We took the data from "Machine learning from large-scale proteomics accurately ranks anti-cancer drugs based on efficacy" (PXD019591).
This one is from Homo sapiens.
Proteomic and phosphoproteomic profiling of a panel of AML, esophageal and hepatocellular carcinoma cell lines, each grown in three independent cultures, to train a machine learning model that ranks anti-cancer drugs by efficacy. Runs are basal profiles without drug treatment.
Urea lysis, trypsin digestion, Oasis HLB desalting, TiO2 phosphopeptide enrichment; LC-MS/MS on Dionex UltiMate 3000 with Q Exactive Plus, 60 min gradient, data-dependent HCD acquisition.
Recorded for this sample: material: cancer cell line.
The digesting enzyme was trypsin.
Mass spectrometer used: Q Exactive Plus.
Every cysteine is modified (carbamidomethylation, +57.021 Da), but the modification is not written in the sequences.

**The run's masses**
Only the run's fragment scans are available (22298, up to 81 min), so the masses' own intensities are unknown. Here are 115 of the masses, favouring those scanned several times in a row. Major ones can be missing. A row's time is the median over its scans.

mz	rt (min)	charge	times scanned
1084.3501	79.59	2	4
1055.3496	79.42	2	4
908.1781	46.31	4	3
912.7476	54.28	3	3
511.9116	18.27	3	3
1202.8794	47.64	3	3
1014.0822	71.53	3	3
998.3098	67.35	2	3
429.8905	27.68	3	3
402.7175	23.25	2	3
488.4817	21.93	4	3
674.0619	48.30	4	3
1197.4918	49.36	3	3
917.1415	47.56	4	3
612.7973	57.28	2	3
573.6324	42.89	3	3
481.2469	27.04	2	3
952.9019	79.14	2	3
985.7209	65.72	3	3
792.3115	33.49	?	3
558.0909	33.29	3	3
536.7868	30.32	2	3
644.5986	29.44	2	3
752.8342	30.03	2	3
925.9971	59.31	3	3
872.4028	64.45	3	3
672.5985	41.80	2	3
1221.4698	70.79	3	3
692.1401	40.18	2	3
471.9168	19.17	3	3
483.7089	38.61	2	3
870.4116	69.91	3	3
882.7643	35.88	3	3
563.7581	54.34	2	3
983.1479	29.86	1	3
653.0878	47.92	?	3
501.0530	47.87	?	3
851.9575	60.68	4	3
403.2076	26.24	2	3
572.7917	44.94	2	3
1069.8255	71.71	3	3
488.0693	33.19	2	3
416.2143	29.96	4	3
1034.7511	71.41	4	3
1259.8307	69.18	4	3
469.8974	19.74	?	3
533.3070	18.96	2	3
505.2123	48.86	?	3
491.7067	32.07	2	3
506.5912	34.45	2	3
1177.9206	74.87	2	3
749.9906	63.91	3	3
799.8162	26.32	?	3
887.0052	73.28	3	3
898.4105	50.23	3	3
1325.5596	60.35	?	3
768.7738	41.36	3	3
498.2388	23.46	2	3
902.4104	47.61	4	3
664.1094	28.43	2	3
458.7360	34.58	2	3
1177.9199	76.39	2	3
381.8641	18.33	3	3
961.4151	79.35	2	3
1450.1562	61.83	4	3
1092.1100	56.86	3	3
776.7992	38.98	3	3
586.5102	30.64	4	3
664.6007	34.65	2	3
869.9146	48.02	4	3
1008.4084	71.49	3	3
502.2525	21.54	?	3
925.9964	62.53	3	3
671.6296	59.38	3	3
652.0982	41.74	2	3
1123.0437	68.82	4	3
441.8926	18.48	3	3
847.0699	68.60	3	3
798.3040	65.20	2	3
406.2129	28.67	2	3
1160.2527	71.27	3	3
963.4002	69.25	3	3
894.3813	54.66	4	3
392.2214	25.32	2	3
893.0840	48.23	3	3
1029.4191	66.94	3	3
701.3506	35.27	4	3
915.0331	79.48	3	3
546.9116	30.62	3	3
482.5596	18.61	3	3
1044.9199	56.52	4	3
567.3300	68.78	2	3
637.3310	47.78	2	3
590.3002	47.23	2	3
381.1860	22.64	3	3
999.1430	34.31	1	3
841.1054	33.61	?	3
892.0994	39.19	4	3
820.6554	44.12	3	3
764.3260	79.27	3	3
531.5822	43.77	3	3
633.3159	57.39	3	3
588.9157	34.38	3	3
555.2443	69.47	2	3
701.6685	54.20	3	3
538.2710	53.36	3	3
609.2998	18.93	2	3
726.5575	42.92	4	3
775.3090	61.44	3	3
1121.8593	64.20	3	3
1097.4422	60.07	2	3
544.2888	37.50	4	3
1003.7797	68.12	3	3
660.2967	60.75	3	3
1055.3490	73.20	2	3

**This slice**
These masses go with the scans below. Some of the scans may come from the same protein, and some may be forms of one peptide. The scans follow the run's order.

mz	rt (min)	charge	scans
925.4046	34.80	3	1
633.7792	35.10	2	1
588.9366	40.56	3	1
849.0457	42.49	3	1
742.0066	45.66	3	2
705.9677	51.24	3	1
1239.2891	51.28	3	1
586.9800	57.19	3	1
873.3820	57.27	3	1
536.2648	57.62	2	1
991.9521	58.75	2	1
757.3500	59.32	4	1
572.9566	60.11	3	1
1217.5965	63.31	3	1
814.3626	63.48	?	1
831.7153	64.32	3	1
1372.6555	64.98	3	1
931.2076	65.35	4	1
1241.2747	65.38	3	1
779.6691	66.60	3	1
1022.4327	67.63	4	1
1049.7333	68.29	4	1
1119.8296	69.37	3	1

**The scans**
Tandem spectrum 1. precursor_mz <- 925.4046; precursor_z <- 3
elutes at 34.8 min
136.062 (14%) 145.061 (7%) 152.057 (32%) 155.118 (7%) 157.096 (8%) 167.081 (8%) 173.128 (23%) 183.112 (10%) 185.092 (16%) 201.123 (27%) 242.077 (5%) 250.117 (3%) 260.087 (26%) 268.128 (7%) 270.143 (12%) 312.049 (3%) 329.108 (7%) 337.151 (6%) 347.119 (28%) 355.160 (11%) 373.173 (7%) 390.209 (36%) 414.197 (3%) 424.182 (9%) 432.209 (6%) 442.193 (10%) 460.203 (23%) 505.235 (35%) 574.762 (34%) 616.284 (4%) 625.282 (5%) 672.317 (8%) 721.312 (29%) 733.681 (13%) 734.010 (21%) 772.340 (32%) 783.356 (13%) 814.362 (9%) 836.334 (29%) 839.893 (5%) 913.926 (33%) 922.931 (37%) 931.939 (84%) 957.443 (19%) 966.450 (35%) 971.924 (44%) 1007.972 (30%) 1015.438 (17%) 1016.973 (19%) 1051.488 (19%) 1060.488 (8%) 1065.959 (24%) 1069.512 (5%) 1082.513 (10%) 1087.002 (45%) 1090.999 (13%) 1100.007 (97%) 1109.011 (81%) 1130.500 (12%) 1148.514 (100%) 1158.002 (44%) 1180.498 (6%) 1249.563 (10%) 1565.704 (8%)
First choice: LSSGDPSTSPS(+79.97)LSQTTPSKDTDDQSR
Posterior probability: 0.70
Also possible: LSSGDPSTS(+79.97)PSLSQTTPSKDTDDQSR, 0.25
The doubt is over which residue is modified.
From: Protein phosphatase EYA3 (EYA3, Q99504)
Annotated peaks (best match):
  145.06 int(SG)
  157.10 int(PS-28)
  167.08 int(PS-18)
  173.13 a2
  183.11 b2-18
  185.09 int(PS)
  201.12 b2
  242.08 int(SGD-18)
  260.09 int(SGD)
  270.14 b3-18
  347.12 int(SSGD)
  373.17 int(PSTS)
  390.21 y3
  432.21 a5
  442.19 b5-18
  460.20 b5
  505.24 y4
  574.76 y10^2
  616.28 y11-18^2
  625.28 y11^2
  721.31 y6
  783.36 y14^2
  814.36 b9-18
  836.33 y7
  839.89 y15^2
  922.93 y17-98^2
  966.45 y18-98^2
  971.92 y17^2
  1015.44 y18^2
  1016.97 y19-98^2
  1060.49 y20-98^2
  1065.96 y19^2
  1109.01 y21-98^2
  1130.50 y10-18
  1148.51 y10
  1158.00 y21^2
  1249.56 y11
  1565.70 y14

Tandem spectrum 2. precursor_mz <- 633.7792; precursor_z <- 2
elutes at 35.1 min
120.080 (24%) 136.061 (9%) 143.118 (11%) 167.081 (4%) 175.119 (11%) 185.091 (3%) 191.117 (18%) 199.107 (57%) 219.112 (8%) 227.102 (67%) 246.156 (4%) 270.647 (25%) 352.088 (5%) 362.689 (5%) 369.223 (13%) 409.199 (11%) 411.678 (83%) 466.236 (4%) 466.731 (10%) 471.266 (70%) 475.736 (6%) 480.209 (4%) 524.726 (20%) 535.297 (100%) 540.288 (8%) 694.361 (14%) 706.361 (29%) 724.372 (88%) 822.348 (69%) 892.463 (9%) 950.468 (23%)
First choice: FAPEPSS(+79.97)PGAAR
Posterior probability: 0.90
From: GTP-binding protein 1 (GTPBP1, O00178)
Annotated peaks:
  120.08 F immonium
  167.08 int(PS-18)
  175.12 y1
  185.09 int(PS)
  191.12 a2
  199.11 int(PE-28)
  219.11 b2
  227.10 int(PE)
  246.16 y2
  270.65 y6-98^2
  352.09 int(PSS(+79.97))
  362.69 y8-98^2
  411.68 y8^2
  471.27 y5
  475.74 y10-98^2
  524.73 y10^2
  540.29 y6-98
  724.37 y8-98
  822.35 y8
  950.47 y10-98

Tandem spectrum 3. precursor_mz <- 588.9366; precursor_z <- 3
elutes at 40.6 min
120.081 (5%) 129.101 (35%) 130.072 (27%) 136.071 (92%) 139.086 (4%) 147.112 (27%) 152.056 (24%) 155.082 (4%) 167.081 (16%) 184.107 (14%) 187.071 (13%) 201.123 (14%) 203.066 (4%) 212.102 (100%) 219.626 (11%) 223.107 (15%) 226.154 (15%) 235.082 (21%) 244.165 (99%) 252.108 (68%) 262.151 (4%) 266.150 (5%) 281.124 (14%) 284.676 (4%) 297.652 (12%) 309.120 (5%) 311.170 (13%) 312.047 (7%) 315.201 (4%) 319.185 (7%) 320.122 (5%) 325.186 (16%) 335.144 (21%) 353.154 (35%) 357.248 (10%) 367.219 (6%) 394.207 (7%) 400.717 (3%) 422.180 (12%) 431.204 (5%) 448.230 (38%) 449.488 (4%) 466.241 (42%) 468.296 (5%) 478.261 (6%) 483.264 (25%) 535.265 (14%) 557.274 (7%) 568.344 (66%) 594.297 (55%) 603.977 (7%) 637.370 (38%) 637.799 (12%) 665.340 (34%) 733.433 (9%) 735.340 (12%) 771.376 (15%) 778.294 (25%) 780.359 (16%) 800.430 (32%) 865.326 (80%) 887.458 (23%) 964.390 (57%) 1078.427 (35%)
First choice: NHTLQADSYS(+79.97)PNLPK
Posterior probability: 0.99
From: Tyrosine-protein phosphatase non-receptor type 22 (PTPN22, Q9Y2R2)
Annotated peaks:
  129.10 y1-18
  147.11 y1
  184.11 int(PN-28)
  187.07 int(AD)
  203.07 int(DS)
  212.10 int(PN)
  226.15 y2-18
  235.08 b2-17
  244.17 y2
  252.11 b2
  284.68 y5^2
  297.65 b5^2
  319.19 y6-98^2
  325.19 int(PNL)
  335.14 b3-18
  353.15 b3
  357.25 y3
  400.72 y7-98^2
  448.23 b4-18
  466.24 b4
  568.34 y5
  594.30 b5
  637.37 y6-98
  665.34 b6
  735.34 y6
  780.36 b7
  800.43 y7-98
  887.46 y8-98

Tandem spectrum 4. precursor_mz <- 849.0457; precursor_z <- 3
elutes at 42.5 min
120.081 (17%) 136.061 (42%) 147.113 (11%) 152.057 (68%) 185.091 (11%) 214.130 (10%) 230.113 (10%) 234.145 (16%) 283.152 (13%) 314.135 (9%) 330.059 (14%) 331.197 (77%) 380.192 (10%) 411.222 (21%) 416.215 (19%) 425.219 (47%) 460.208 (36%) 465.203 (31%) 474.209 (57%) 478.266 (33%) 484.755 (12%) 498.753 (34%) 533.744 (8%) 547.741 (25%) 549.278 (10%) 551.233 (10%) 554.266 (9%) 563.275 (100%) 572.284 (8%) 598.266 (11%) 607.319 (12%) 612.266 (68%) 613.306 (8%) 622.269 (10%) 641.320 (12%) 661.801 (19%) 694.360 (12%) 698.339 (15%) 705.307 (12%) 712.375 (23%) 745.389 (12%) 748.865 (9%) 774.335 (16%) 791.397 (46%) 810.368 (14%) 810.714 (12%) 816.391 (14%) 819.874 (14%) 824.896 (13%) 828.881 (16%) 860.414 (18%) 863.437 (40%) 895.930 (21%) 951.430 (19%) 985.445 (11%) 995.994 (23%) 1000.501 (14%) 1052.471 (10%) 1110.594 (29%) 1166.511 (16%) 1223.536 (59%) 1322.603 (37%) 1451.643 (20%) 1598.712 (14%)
First choice: RGS(+79.97)AVATSHFEVGNTCPSEFPSK
Posterior probability: 0.99
From: PHD finger protein 3 (PHF3, Q92576)
Annotated peaks:
  120.08 F immonium
  147.11 y1
  185.09 int(PS)
  214.13 b2
  234.15 y2
  283.15 b3-98
  314.14 int(PSE)
  331.20 y3
  425.22 b9-98^2
  465.20 b9-18^2
  474.21 b9^2
  478.27 y4
  498.75 b10-98^2
  547.74 b10^2
  551.23 b5
  563.28 b11-98^2
  612.27 b11^2
  622.27 b6
  641.32 b13-98^2
  661.80 b12^2
  698.34 b14-98^2
  705.31 b7-18
  712.38 b8-98
  748.87 b15-98^2
  791.40 y7
  816.39 precursor-98^3
  828.88 b16-98^2
  951.43 y8
  985.45 b19-98^2
  1052.47 y9
  1166.51 y10
  1223.54 b11
  1322.60 b12
  1451.64 y13
  1598.71 y14

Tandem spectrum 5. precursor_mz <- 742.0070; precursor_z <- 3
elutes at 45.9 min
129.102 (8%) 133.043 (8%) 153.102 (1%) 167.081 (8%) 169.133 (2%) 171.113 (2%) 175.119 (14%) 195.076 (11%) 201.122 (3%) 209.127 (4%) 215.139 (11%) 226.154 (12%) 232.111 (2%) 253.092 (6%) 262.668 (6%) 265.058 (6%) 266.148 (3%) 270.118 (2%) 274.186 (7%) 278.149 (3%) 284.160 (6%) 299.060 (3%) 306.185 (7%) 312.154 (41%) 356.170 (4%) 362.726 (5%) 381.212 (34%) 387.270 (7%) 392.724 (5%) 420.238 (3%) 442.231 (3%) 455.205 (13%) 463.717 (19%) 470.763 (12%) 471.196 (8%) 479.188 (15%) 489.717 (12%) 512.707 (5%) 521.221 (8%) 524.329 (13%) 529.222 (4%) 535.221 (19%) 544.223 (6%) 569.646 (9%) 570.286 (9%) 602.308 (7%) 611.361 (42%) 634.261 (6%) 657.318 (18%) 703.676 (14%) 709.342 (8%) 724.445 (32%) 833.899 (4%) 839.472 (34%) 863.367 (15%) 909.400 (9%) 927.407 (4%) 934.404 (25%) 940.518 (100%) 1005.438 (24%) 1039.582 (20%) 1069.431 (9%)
First choice: KPTDGASSS(+79.97)NCVTDISHLVR
Posterior probability: 0.50
Also possible: KPTDGASS(+79.97)SNCVTDISHLVR, 0.45; KPTDGAS(+79.97)SSNCVTDISHLVR, 0.05
The doubt is over which residue is modified.
From: Nuclear autoantigenic sperm protein (NASP, P49321)
Annotated peaks (best match):
  133.04 C(cam) immonium
  175.12 y1
  201.12 int(VT)
  209.13 b2-17
  226.15 b2
  262.67 y4^2
  274.19 y2
  306.19 y5^2
  362.73 y6^2
  387.27 y3
  420.24 y7^2
  442.23 b4
  470.76 y8^2
  524.33 y4
  529.22 int(PTDGAS)
  544.22 b11-98^2
  570.29 b6
  611.36 y5
  657.32 b7
  709.34 precursor-98^3
  724.45 y6
  839.47 y7
  927.41 b10-98
  940.52 y8
  1039.58 y9

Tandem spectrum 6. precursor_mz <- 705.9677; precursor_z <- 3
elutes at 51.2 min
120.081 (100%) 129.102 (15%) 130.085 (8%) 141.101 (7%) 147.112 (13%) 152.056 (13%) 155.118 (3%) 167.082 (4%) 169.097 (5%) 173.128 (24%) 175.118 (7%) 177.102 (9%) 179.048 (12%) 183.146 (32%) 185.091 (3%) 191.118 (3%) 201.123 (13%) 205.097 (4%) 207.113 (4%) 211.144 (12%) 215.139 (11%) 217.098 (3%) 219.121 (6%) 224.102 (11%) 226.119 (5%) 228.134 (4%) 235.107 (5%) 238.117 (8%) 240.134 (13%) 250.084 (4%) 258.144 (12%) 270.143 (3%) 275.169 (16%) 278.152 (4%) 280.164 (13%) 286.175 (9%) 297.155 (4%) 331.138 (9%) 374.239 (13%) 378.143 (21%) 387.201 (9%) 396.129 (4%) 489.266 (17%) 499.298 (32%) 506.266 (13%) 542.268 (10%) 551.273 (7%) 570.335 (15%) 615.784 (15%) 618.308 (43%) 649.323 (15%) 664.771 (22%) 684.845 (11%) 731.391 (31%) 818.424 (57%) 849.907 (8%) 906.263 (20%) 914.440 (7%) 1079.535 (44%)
First choice: SSHS(+79.97)DNESLGGFSIEDVQK
Posterior probability: 0.35
Also possible: S(+79.97)SHSDNESLGGFSIEDVQK, 0.25; SS(+79.97)HSDNESLGGFSIEDVQK, 0.25; SSHSDNES(+79.97)LGGFSIEDVQK, 0.05
The doubt is over which residue is modified.
From: PHD finger protein 6 (PHF6, Q8IWS0)
Annotated peaks (best match):
  120.08 F immonium
  129.10 y1-18
  130.09 y1-17
  147.11 y1
  173.13 int(SL-28)
  177.10 int(GF-28)
  201.12 int(SL)
  205.10 int(GF)
  207.11 int(FS-28)
  217.10 int(FS-18)
  228.13 int(VQ)
  235.11 int(FS)
  258.14 y2-17
  275.17 y2
  374.24 y3
  489.27 y4
  618.31 y5
  731.39 y6
  818.42 y7
  906.26 b8-18
  1079.54 y10

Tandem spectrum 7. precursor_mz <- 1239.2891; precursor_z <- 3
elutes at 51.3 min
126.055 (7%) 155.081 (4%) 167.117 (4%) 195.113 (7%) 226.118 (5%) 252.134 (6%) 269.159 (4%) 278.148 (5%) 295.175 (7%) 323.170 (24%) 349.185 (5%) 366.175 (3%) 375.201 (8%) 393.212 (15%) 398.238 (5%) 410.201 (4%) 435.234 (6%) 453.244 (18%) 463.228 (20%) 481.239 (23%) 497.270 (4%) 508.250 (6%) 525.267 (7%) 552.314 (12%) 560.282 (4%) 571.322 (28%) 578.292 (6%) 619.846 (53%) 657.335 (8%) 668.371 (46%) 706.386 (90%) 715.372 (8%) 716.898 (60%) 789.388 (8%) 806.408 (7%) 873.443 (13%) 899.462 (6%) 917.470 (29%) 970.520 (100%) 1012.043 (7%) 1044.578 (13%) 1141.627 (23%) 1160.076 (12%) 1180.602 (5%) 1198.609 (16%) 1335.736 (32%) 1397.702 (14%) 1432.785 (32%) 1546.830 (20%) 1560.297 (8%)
First choice: unidentified

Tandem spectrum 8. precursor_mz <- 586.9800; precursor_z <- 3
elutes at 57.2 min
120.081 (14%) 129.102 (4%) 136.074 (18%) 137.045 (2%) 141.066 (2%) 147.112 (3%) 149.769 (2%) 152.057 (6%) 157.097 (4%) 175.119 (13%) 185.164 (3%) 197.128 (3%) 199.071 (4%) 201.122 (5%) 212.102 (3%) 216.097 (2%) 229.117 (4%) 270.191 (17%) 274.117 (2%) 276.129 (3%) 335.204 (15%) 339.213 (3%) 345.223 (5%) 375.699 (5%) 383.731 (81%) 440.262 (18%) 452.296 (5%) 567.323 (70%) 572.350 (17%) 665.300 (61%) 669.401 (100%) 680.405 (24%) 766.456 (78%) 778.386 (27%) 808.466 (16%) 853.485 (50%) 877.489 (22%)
First choice: RLS(+79.97)LDIQSPPNIGLR
Posterior probability: 0.99
From: Bromodomain and WD repeat-containing protein 1 (BRWD1, Q9NSI6)
Annotated peaks:
  175.12 y1
  201.12 int(LD-28)
  212.10 int(PN)
  216.10 int(QS)
  229.12 int(LD)
  270.19 b2
  335.20 y6^2
  339.21 b3-98
  345.22 y3
  383.73 y7^2
  452.30 b4-98
  567.32 b5-98
  572.35 y5
  665.30 b5
  669.40 y6
  680.41 b6-98
  766.46 y7
  778.39 b6
  808.47 b7-98
  853.49 y8

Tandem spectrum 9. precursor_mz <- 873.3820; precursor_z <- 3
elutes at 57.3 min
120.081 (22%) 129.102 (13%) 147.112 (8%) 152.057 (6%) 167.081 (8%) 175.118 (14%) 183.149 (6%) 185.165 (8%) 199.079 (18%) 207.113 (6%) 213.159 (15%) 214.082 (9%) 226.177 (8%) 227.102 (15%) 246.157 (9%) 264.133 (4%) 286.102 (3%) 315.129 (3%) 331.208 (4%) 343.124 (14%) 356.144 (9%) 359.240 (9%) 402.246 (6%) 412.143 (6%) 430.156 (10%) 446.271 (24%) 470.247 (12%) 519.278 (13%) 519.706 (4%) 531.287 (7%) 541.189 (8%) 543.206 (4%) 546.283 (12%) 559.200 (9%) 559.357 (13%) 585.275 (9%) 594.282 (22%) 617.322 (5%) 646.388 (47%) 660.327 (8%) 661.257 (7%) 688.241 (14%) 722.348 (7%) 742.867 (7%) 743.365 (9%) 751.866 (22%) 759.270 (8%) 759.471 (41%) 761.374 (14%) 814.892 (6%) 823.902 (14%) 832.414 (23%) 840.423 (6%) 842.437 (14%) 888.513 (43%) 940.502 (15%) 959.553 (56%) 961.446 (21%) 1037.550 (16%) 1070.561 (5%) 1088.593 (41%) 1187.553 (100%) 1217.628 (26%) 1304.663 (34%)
First choice: DSSCKT(+79.97)PEVSFLPEEATEEAGVR
Posterior probability: 0.40
Also possible: DSSCKTPEVS(+79.97)FLPEEATEEAGVR, 0.15; DS(+79.97)SCKTPEVSFLPEEATEEAGVR, 0.15; DSS(+79.97)CKTPEVSFLPEEATEEAGVR, 0.15
The doubt is over which residue is modified.
From: Splicing factor, arginine/serine-rich 19 (SCAF1, Q9H7N4)
Annotated peaks (best match):
  120.08 F immonium
  175.12 y1
  331.21 y3
  356.14 int(PEE)
  402.25 y4
  531.29 y5
  585.28 y11-18^2
  594.28 y11^2
  660.33 y6
  661.26 b6-98
  743.37 y7-18
  761.37 y7
  832.41 y8
  961.45 y9
  1187.55 y11

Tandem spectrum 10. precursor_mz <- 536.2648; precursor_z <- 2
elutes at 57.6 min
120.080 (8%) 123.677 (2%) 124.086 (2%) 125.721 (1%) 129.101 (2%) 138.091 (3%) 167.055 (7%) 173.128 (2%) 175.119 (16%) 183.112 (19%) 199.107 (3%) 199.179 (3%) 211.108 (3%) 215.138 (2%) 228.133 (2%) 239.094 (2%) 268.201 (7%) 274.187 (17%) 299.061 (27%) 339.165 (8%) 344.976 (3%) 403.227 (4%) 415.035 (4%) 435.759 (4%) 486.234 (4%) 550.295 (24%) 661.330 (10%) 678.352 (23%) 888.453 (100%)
First choice: LS(+79.97)IQFEVR
Posterior probability: 0.99
From: PAS domain-containing serine/threonine-protein kinase (PASK, Q96RG2)
Annotated peaks:
  120.08 F immonium
  175.12 y1
  183.11 b2-98
  274.19 y2
  403.23 y3
  550.30 y4
  661.33 y5-17
  678.35 y5

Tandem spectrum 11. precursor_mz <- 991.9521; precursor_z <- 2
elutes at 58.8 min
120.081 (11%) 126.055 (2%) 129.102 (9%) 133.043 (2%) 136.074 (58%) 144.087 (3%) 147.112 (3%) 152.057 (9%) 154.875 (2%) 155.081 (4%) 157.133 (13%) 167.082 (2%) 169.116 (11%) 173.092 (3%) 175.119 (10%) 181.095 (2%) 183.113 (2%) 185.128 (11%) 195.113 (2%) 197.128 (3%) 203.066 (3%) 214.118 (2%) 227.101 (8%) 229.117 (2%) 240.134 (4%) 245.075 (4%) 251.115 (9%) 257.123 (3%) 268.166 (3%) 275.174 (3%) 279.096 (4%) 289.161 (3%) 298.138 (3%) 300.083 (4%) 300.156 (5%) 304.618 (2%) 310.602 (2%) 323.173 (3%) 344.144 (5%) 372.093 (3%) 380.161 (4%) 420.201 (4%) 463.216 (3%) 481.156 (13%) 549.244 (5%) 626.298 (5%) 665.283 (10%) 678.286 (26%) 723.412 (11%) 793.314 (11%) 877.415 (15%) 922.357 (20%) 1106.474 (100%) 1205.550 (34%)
First choice: ALSDYDLVLAEDEEMNR
Posterior probability: 0.98
From: Guanine nucleotide-binding protein G(i) subunit alpha-3 (GNAI3, P08754) (or a close relative)
Annotated peaks:
  136.07 Y immonium
  157.13 a2
  175.12 y1
  185.13 b2
  203.07 int(SD)
  229.12 int(DL)
  245.08 int(ED)
  279.10 int(DY)
  289.16 y2
  420.20 y3
  481.16 int(SDYD)
  549.24 y4
  665.28 b6
  678.29 y5
  793.31 y6
  922.36 y7
  1106.47 y9
  1205.55 y10

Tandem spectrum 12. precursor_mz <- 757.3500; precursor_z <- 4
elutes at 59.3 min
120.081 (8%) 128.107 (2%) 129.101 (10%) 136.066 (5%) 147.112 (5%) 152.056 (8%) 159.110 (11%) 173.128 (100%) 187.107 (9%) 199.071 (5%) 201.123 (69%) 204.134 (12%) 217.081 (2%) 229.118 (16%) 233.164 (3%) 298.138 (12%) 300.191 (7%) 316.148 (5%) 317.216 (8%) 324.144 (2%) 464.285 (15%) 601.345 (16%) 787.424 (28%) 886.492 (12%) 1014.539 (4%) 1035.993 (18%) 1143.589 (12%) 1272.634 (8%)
First choice: SLVESVSSS(+79.97)PNKESNEEEQVWHFLGK
Posterior probability: 0.45
Also possible: SLVES(+79.97)VSSSPNKESNEEEQVWHFLGK, 0.20; SLVESVS(+79.97)SSPNKESNEEEQVWHFLGK, 0.20; SLVESVSS(+79.97)SPNKESNEEEQVWHFLGK, 0.10
The doubt is over which residue is modified.
From: Inorganic pyrophosphatase 2, mitochondrial (PPA2, Q9H2U2)
Annotated peaks (best match):
  120.08 F immonium
  129.10 y1-18
  147.11 y1
  173.13 a2
  187.11 y2-17
  199.07 int(ES-18)
  201.12 b2
  204.13 y2
  217.08 int(ES)
  229.12 int(VE)
  298.14 int(VES-18)
  300.19 b3
  316.15 int(VES)
  317.22 y3
  324.14 int(WH)
  464.29 y4
  601.35 y5
  787.42 y6
  886.49 y7
  1035.99 y17^2
  1143.59 y9
  1272.63 y10

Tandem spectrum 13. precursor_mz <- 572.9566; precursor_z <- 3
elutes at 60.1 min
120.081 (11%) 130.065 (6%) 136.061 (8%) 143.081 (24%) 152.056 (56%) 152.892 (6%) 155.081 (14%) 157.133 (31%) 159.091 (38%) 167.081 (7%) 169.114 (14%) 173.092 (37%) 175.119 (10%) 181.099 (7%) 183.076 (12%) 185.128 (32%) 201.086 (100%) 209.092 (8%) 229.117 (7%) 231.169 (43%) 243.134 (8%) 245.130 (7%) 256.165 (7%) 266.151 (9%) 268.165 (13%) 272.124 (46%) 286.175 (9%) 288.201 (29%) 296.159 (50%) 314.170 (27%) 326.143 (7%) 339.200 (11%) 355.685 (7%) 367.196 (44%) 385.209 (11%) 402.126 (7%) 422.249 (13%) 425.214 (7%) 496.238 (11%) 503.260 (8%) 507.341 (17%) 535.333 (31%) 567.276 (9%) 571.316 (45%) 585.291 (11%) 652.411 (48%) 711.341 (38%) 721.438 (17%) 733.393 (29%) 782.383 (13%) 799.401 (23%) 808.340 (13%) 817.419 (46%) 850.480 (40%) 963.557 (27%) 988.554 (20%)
First choice: EALAEAALES(+79.97)PRPALV
Posterior probability: 0.99
From: Na(+)/H(+) exchange regulatory cofactor NHE-RF1 (NHERF1, O14745)
Annotated peaks:
  143.08 int(AA)
  157.13 int(AL-28)
  173.09 a2
  183.08 b2-18
  185.13 int(AL)
  201.09 b2
  231.17 y2
  243.13 int(LE)
  256.17 int(ALA)
  272.12 int(AEA)
  286.18 a3
  296.16 b3-18
  314.17 b3
  367.20 b4-18
  385.21 b4
  422.25 int(PRPA)
  496.24 b5-18
  535.33 int(PRPAL)
  567.28 precursor-17^3
  585.29 b6
  652.41 y6
  721.44 y7-98
  850.48 y8-98
  963.56 y9-98

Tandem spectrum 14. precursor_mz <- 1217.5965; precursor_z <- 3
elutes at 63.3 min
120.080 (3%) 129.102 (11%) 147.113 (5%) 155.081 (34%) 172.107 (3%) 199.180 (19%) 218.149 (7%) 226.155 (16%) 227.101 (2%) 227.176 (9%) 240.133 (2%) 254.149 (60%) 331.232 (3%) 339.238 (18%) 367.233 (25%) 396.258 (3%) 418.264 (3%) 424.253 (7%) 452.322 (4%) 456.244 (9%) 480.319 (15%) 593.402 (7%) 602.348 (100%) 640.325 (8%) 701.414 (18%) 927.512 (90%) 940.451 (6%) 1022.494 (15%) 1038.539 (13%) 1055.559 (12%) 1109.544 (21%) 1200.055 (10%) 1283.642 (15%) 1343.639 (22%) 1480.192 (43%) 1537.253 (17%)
First choice: ILPGVLGSETLSNEVFQES(+79.97)EEEKQPEVPSSLAK
Posterior probability: 0.65
Also possible: ILPGVLGS(+79.97)ETLSNEVFQESEEEKQPEVPSSLAK, 0.10; ILPGVLGSETLS(+79.97)NEVFQESEEEKQPEVPSSLAK, 0.10
The doubt is over which residue is modified.
From: Protein Niban 1 (NIBAN1, Q9BZQ8)
Annotated peaks (best match):
  120.08 F immonium
  129.10 y1-18
  147.11 y1
  155.08 int(PG)
  199.18 a2
  218.15 y2
  227.10 int(PE)
  227.18 b2
  254.15 int(PGV)
  331.23 y3
  367.23 int(LPGV)
  418.26 y4
  424.25 int(PGVLG)
  452.32 a5
  456.24 int(PSSLA)
  480.32 b5
  593.40 b6
  602.35 y6
  701.41 y7
  927.51 y9
  1022.49 y18-98^2
  1038.54 y10-17
  1055.56 y10
  1537.25 y28-98^2

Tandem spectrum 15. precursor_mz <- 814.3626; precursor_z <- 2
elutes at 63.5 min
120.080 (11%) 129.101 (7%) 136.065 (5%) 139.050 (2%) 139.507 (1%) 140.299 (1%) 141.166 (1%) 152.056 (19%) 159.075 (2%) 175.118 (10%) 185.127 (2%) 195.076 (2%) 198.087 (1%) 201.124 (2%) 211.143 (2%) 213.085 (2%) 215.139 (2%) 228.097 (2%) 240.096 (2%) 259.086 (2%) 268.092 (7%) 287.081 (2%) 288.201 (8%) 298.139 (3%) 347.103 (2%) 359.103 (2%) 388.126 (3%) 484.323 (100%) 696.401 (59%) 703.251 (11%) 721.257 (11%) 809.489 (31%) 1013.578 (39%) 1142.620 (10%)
First choice: TGS(+79.97)CEGFLPDPVLR
Posterior probability: 0.95
From: WD repeat-containing protein 90 (WDR90, Q96KV7)
Annotated peaks:
  120.08 F immonium
  159.08 b2
  175.12 y1
  211.14 int(LP)
  213.09 int(PD)
  228.10 b3-98
  288.20 y2
  347.10 int(CEG)
  388.13 b4-98
  484.32 y4
  696.40 y6
  721.26 b7-98
  809.49 y7
  1013.58 y9
  1142.62 y10

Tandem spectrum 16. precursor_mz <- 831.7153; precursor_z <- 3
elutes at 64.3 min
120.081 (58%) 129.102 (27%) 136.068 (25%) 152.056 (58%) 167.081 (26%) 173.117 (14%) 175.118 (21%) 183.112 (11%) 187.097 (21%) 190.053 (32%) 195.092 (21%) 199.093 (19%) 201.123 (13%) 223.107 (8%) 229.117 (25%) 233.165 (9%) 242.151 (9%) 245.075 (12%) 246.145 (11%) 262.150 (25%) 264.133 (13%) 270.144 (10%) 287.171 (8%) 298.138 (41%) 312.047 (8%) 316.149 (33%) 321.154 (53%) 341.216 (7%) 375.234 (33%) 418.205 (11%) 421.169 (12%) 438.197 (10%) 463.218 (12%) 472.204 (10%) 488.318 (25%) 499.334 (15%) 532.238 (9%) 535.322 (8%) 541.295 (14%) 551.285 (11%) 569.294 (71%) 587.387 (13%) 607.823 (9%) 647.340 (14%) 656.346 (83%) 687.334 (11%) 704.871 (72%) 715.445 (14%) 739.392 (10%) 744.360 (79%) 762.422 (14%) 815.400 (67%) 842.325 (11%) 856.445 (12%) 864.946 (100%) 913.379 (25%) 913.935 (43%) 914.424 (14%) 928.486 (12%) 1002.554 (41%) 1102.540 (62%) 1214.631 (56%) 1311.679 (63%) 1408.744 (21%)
First choice: GESLS(+79.97)LPGPS(+79.97)PPPDGTEQVIISR
Posterior probability: 0.50
Also possible: GES(+79.97)LSLPGPS(+79.97)PPPDGTEQVIISR, 0.50
The doubt is over which residue is modified.
From: Protein Niban 1 (NIBAN1, Q9BZQ8)
Annotated peaks (best match):
  175.12 y1
  183.11 int(SL-18)
  201.12 int(SL)
  262.15 y2
  341.22 int(QVI)
  375.23 y3
  488.32 y4
  569.29 b6-98
  587.39 y5
  607.82 y11^2
  647.34 y12-18^2
  656.35 y12^2
  704.87 y13^2
  715.45 y6
  739.39 y14-98^2
  864.95 y17-98^2
  913.94 y17^2
  1002.55 y9
  1214.63 y11
  1311.68 y12
  1408.74 y13

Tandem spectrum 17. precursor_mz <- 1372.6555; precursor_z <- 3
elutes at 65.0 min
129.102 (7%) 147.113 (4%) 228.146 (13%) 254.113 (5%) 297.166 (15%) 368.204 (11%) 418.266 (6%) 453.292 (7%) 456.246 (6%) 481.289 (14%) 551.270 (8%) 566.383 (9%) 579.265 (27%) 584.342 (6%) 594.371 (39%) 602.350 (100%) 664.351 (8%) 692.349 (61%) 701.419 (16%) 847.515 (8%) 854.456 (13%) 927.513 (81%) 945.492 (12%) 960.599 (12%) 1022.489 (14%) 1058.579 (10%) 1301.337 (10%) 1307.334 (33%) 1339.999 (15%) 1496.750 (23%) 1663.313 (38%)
First choice: RAS(+79.97)AILPGVLGSETLSNEVFQES(+79.97)EEEKQPEVPSSLAK
Posterior probability: 0.35
Also possible: RAS(+79.97)AILPGVLGS(+79.97)ETLSNEVFQESEEEKQPEVPSSLAK, 0.25; RAS(+79.97)AILPGVLGSETLS(+79.97)NEVFQESEEEKQPEVPSSLAK, 0.20; RAS(+79.97)AILPGVLGSET(+79.97)LSNEVFQESEEEKQPEVPSSLAK, 0.10
The doubt is over which residue is modified.
From: Protein Niban 1 (NIBAN1, Q9BZQ8)
Annotated peaks (best match):
  129.10 y1-18
  147.11 y1
  228.15 b2
  297.17 b3-98
  368.20 b4-98
  418.27 y4
  456.25 int(PSSLA)
  481.29 b5-98
  551.27 a5
  579.27 b5
  584.34 y6-18
  594.37 b6-98
  602.35 y6
  664.35 a6
  692.35 b6
  701.42 y7
  847.52 b9-98
  927.51 y9
  945.49 b9
  960.60 b10-98
  1022.49 y18-98^2
  1058.58 b10
  1340.00 precursor-98^3

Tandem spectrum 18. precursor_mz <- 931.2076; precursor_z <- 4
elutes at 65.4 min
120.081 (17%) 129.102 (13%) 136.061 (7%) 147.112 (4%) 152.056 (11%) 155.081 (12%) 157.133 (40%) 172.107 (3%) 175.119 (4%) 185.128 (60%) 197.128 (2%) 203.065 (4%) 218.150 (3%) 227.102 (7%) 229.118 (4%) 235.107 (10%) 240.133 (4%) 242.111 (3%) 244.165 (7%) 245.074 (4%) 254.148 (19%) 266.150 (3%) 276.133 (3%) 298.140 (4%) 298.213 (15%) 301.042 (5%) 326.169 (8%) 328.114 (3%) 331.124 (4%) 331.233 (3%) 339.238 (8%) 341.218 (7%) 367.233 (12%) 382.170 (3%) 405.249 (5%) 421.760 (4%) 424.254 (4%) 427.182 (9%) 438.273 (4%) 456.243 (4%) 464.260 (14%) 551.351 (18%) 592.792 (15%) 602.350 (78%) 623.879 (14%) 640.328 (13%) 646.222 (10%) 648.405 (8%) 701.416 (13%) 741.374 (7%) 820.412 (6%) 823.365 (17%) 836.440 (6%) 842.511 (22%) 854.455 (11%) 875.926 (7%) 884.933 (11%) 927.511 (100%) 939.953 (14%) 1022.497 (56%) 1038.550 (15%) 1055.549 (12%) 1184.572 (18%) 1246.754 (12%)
First choice: AILPGVLGSETLSNEVFQES(+79.97)EEEKQPEVPSSLAK
Posterior probability: 0.90
From: Protein Niban 1 (NIBAN1, Q9BZQ8)
Annotated peaks:
  120.08 F immonium
  129.10 y1-18
  147.11 y1
  155.08 int(PG)
  157.13 a2
  185.13 b2
  197.13 int(VP)
  218.15 y2
  227.10 int(PE)
  229.12 int(EV)
  254.15 int(PGV)
  276.13 int(FQ)
  298.21 b3
  326.17 int(PEV)
  331.12 int(SNE)
  331.23 y3
  367.23 int(LPGV)
  424.25 int(PGVLG)
  456.24 int(PSSLA)
  464.26 y9^2
  551.35 b6
  602.35 y6
  701.42 y7
  820.41 y15-98^2
  884.93 y16-98^2
  927.51 y9
  1022.50 y18-98^2
  1038.55 y10-17

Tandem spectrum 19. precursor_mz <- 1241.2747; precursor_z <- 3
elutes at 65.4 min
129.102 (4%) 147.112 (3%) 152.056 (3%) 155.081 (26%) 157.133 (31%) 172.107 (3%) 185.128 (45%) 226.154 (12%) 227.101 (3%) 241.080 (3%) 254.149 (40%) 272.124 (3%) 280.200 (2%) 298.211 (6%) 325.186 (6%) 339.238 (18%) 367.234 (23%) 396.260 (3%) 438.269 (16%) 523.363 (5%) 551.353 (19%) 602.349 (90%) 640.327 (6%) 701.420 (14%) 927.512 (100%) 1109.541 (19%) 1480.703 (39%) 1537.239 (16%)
First choice: AILPGVLGSETLSNEVFQES(+79.97)EEEKQPEVPSSLAK
Posterior probability: 0.20
Also possible: AILPGVLGSETLS(+79.97)NEVFQESEEEKQPEVPSSLAK, 0.15; AILPGVLGS(+79.97)ETLSNEVFQESEEEKQPEVPSSLAK, 0.15; AILPGVLGSET(+79.97)LSNEVFQESEEEKQPEVPSSLAK, 0.05
The doubt is over which residue is modified.
From: Protein Niban 1 (NIBAN1, Q9BZQ8), if the peptide is right
Annotated peaks (best match):
  129.10 y1-18
  147.11 y1
  155.08 int(PG)
  157.13 a2
  185.13 b2
  227.10 int(PE)
  254.15 int(PGV)
  272.12 int(PSS)
  280.20 b3-18
  298.21 b3
  367.23 int(LPGV)
  551.35 b6
  602.35 y6
  701.42 y7
  927.51 y9
  1480.70 y27-98^2
  1537.24 y28-98^2

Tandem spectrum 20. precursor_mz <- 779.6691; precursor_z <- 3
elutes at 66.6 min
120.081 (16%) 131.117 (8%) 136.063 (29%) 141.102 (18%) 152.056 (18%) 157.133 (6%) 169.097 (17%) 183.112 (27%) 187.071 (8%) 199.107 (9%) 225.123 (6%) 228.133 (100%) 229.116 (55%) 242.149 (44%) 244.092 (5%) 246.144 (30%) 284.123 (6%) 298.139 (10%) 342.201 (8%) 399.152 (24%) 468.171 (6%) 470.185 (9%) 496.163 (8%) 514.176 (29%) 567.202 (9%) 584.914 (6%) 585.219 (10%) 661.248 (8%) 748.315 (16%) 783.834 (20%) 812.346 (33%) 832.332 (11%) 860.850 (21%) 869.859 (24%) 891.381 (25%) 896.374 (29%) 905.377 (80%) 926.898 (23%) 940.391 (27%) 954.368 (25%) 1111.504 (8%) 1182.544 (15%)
First choice: APEGDDFLSLHAES(+79.97)DGEGALQV
Posterior probability: 0.75
Also possible: APEGDDFLS(+79.97)LHAESDGEGALQV, 0.10
The doubt is over which residue is modified.
From: Splicing factor, arginine/serine-rich 19 (SCAF1, Q9H7N4)
Annotated peaks (best match):
  120.08 F immonium
  141.10 a2
  169.10 b2
  187.07 int(EG)
  228.13 y2-18
  229.12 y2-17
  242.15 int(LQ)
  244.09 int(GEG)
  246.14 y2
  284.12 int(PEG)
  298.14 b3
  342.20 y3-17
  399.15 int(PEGD)
  470.19 b5
  514.18 int(PEGDD)
  567.20 b6-18
  585.22 b6
  661.25 int(PEGDDF)
  783.83 b15-98^2
  812.35 b16-98^2
  905.38 b18-98^2
  954.37 b18^2
  1182.54 b11

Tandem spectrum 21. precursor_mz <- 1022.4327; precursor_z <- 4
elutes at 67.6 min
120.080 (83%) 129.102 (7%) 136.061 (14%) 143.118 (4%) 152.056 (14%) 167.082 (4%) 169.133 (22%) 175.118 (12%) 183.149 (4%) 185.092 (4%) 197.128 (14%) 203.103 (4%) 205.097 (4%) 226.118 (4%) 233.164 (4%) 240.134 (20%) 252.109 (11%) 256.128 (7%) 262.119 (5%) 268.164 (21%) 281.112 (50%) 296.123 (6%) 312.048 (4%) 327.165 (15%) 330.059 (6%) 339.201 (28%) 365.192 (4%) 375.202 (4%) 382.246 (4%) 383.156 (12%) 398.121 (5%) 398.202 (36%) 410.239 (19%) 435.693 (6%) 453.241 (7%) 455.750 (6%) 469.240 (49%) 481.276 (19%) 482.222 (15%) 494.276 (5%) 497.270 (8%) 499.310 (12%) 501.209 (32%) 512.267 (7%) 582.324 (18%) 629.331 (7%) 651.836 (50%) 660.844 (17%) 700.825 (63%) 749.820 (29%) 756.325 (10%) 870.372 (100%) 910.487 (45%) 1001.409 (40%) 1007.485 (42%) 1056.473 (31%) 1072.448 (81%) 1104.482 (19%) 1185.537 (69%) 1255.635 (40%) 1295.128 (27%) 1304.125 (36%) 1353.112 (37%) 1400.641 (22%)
First choice: HNLFEDNMALPS(+79.97)ESVS(+79.97)SLTDLKPPTGS(+79.97)NQAS(+79.97)PARR
Posterior probability: 0.10
Also possible: HNLFEDNMALPS(+79.97)ES(+79.97)VSSLTDLKPPTGS(+79.97)NQAS(+79.97)PARR, 0.05; HNLFEDNMALPS(+79.97)ESVSS(+79.97)LTDLKPPTGS(+79.97)NQAS(+79.97)PARR, 0.05; HNLFEDNMALPSES(+79.97)VSS(+79.97)LTDLKPPTGS(+79.97)NQAS(+79.97)PARR, 0.05
The doubt is over which residue is modified.
From: Protein Niban 1 (NIBAN1, Q9BZQ8), if the peptide is right
Annotated peaks (best match):
  120.08 F immonium
  175.12 y1
  252.11 b2
  256.13 int(PTG)
  365.19 b3
  375.20 int(NLF)
  435.69 b7^2
  499.31 y4
  501.21 b8^2
  512.27 b4
  700.83 y13-98^2
  749.82 y13^2
  756.33 b6
  870.37 b7
  1001.41 b8
  1072.45 b9
  1185.54 b10
  1400.64 y13-98

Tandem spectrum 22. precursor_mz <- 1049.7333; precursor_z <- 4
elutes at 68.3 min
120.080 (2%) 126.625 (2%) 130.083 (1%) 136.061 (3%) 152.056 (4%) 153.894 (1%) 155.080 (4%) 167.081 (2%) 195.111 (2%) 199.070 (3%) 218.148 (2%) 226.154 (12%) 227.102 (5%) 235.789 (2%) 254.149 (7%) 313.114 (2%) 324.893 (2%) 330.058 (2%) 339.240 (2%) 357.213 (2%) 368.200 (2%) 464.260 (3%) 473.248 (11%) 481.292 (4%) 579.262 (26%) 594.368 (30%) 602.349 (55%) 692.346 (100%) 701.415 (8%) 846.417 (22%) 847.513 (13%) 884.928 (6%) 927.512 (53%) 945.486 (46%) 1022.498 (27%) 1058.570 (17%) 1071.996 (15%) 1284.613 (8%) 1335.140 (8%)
First choice: RAS(+79.97)AILPGVLGS(+79.97)ETLSNEVFQES(+79.97)EEEKQPEVPSSLAK
Posterior probability: 0.35
Also possible: RAS(+79.97)AILPGVLGSETLS(+79.97)NEVFQES(+79.97)EEEKQPEVPSSLAK, 0.30; RAS(+79.97)AILPGVLGSET(+79.97)LSNEVFQES(+79.97)EEEKQPEVPSSLAK, 0.15
The doubt is over which residue is modified.
From: Protein Niban 1 (NIBAN1, Q9BZQ8)
Annotated peaks (best match):
  120.08 F immonium
  130.08 y1-17
  155.08 int(PG)
  218.15 y2
  227.10 int(PE)
  254.15 int(PGV)
  368.20 b4-98
  464.26 y9^2
  473.25 b9^2
  481.29 b5-98
  579.26 b5
  594.37 b6-98
  602.35 y6
  692.35 b6
  701.42 y7
  846.42 b8
  847.51 b9-98
  884.93 y16-98^2
  927.51 y9
  945.49 b9
  1022.50 y18-98^2
  1058.57 b10

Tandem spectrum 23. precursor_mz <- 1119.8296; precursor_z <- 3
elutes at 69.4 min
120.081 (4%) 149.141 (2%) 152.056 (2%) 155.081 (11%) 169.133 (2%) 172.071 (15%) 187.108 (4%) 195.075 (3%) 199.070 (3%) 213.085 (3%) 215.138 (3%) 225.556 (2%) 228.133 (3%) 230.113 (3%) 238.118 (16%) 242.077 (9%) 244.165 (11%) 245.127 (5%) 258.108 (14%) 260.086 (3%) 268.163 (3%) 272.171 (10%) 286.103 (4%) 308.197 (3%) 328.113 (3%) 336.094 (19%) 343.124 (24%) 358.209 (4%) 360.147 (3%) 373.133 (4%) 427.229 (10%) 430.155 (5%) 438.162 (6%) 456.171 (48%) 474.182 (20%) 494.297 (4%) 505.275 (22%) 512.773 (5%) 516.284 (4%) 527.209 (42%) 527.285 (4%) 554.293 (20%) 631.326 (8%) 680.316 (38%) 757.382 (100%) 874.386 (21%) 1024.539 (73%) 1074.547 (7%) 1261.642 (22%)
First choice: (+42.01)-AGSDTAPFLSQADDPDDGPVPGT(+79.97)PGLPGSTGNPK
Posterior probability: 0.90
From: Protein spinster homolog 1 (SPNS1, Q9H2V7)
Annotated peaks:
  120.08 F immonium
  155.08 int(GP)
  172.07 int(GN)
  213.09 int(DP)
  230.11 a3
  242.08 int(GSD-18)
  244.17 y2
  245.13 int(PF)
  258.11 b3
  260.09 int(GSD)
  268.16 int(PGL)
  328.11 int(DDP)
  336.09 int(PGT(+79.97))
  358.21 y3
  373.13 b4
  430.16 int(QADD)
  456.17 b5-18
  474.18 b5
  512.77 y11^2
  527.21 b6-18
  554.29 y12-98^2
  631.33 y14-98^2
  680.32 y14^2
  757.38 y8
  1024.54 y11
  1261.64 y14-98

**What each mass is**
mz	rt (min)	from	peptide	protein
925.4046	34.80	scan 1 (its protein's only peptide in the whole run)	LSSGDPSTSPS(+79.97)LSQTTPSKDTDDQSR (site uncertain)	EYA3 (rests on one peptide)
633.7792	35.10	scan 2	FAPEPSS(+79.97)PGAAR	GTPBP1
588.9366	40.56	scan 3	NHTLQADSYS(+79.97)PNLPK	PTPN22
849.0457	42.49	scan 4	RGS(+79.97)AVATSHFEVGNTCPSEFPSK	PHF3
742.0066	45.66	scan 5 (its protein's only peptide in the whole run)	KPTDGASSS(+79.97)NCVTDISHLVR (site uncertain)	NASP (rests on one peptide)
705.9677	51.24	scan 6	SSHS(+79.97)DNESLGGFSIEDVQK (site uncertain)	PHF6
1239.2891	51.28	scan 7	unknown	-
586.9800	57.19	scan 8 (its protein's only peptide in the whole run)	RLS(+79.97)LDIQSPPNIGLR	BRWD1 (rests on one peptide)
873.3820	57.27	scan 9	DSSCKT(+79.97)PEVSFLPEEATEEAGVR (site uncertain)	SCAF1
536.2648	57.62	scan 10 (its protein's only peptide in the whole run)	LS(+79.97)IQFEVR	PASK (rests on one peptide)
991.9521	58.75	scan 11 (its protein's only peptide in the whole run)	ALSDYDLVLAEDEEMNR	GNAI3 (or a close relative) (rests on one peptide)
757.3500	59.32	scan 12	SLVESVSSS(+79.97)PNKESNEEEQVWHFLGK (site uncertain)	PPA2
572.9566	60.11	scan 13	EALAEAALES(+79.97)PRPALV	NHERF1
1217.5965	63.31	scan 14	ILPGVLGSETLSNEVFQES(+79.97)EEEKQPEVPSSLAK (site uncertain)	NIBAN1
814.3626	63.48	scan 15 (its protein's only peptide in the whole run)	TGS(+79.97)CEGFLPDPVLR	WDR90 (rests on one peptide)
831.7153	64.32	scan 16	GESLS(+79.97)LPGPS(+79.97)PPPDGTEQVIISR (site uncertain)	NIBAN1
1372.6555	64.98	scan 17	RAS(+79.97)AILPGVLGSETLSNEVFQES(+79.97)EEEKQPEVPSSLAK (site uncertain)	NIBAN1
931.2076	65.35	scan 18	AILPGVLGSETLSNEVFQES(+79.97)EEEKQPEVPSSLAK	NIBAN1
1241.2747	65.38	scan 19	AILPGVLGSETLSNEVFQES(+79.97)EEEKQPEVPSSLAK (only a guess)	NIBAN1, if the peptide is right
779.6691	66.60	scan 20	APEGDDFLSLHAES(+79.97)DGEGALQV (site uncertain)	SCAF1
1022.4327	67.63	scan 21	HNLFEDNMALPS(+79.97)ESVS(+79.97)SLTDLKPPTGS(+79.97)NQAS(+79.97)PARR (only a guess)	NIBAN1, if the peptide is right
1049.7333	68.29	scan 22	RAS(+79.97)AILPGVLGS(+79.97)ETLSNEVFQES(+79.97)EEEKQPEVPSSLAK (site uncertain)	NIBAN1
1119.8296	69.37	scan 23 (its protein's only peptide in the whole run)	(+42.01)-AGSDTAPFLSQADDPDDGPVPGT(+79.97)PGLPGSTGNPK	SPNS1 (rests on one peptide)

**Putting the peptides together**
- Scans 9 and 20: 2 peptides of Splicing factor, arginine/serine-rich 19 (SCAF1, Q9H7N4). These scans cover residues 440-461 and 996-1018 of its 1312 residues.
- Scans 14, 16, 17, 18 and 22: 4 peptides of Protein Niban 1 (NIBAN1, Q9BZQ8). These scans cover residues 600-659 of its 928 residues. Scans 19 and 21 may belong here too.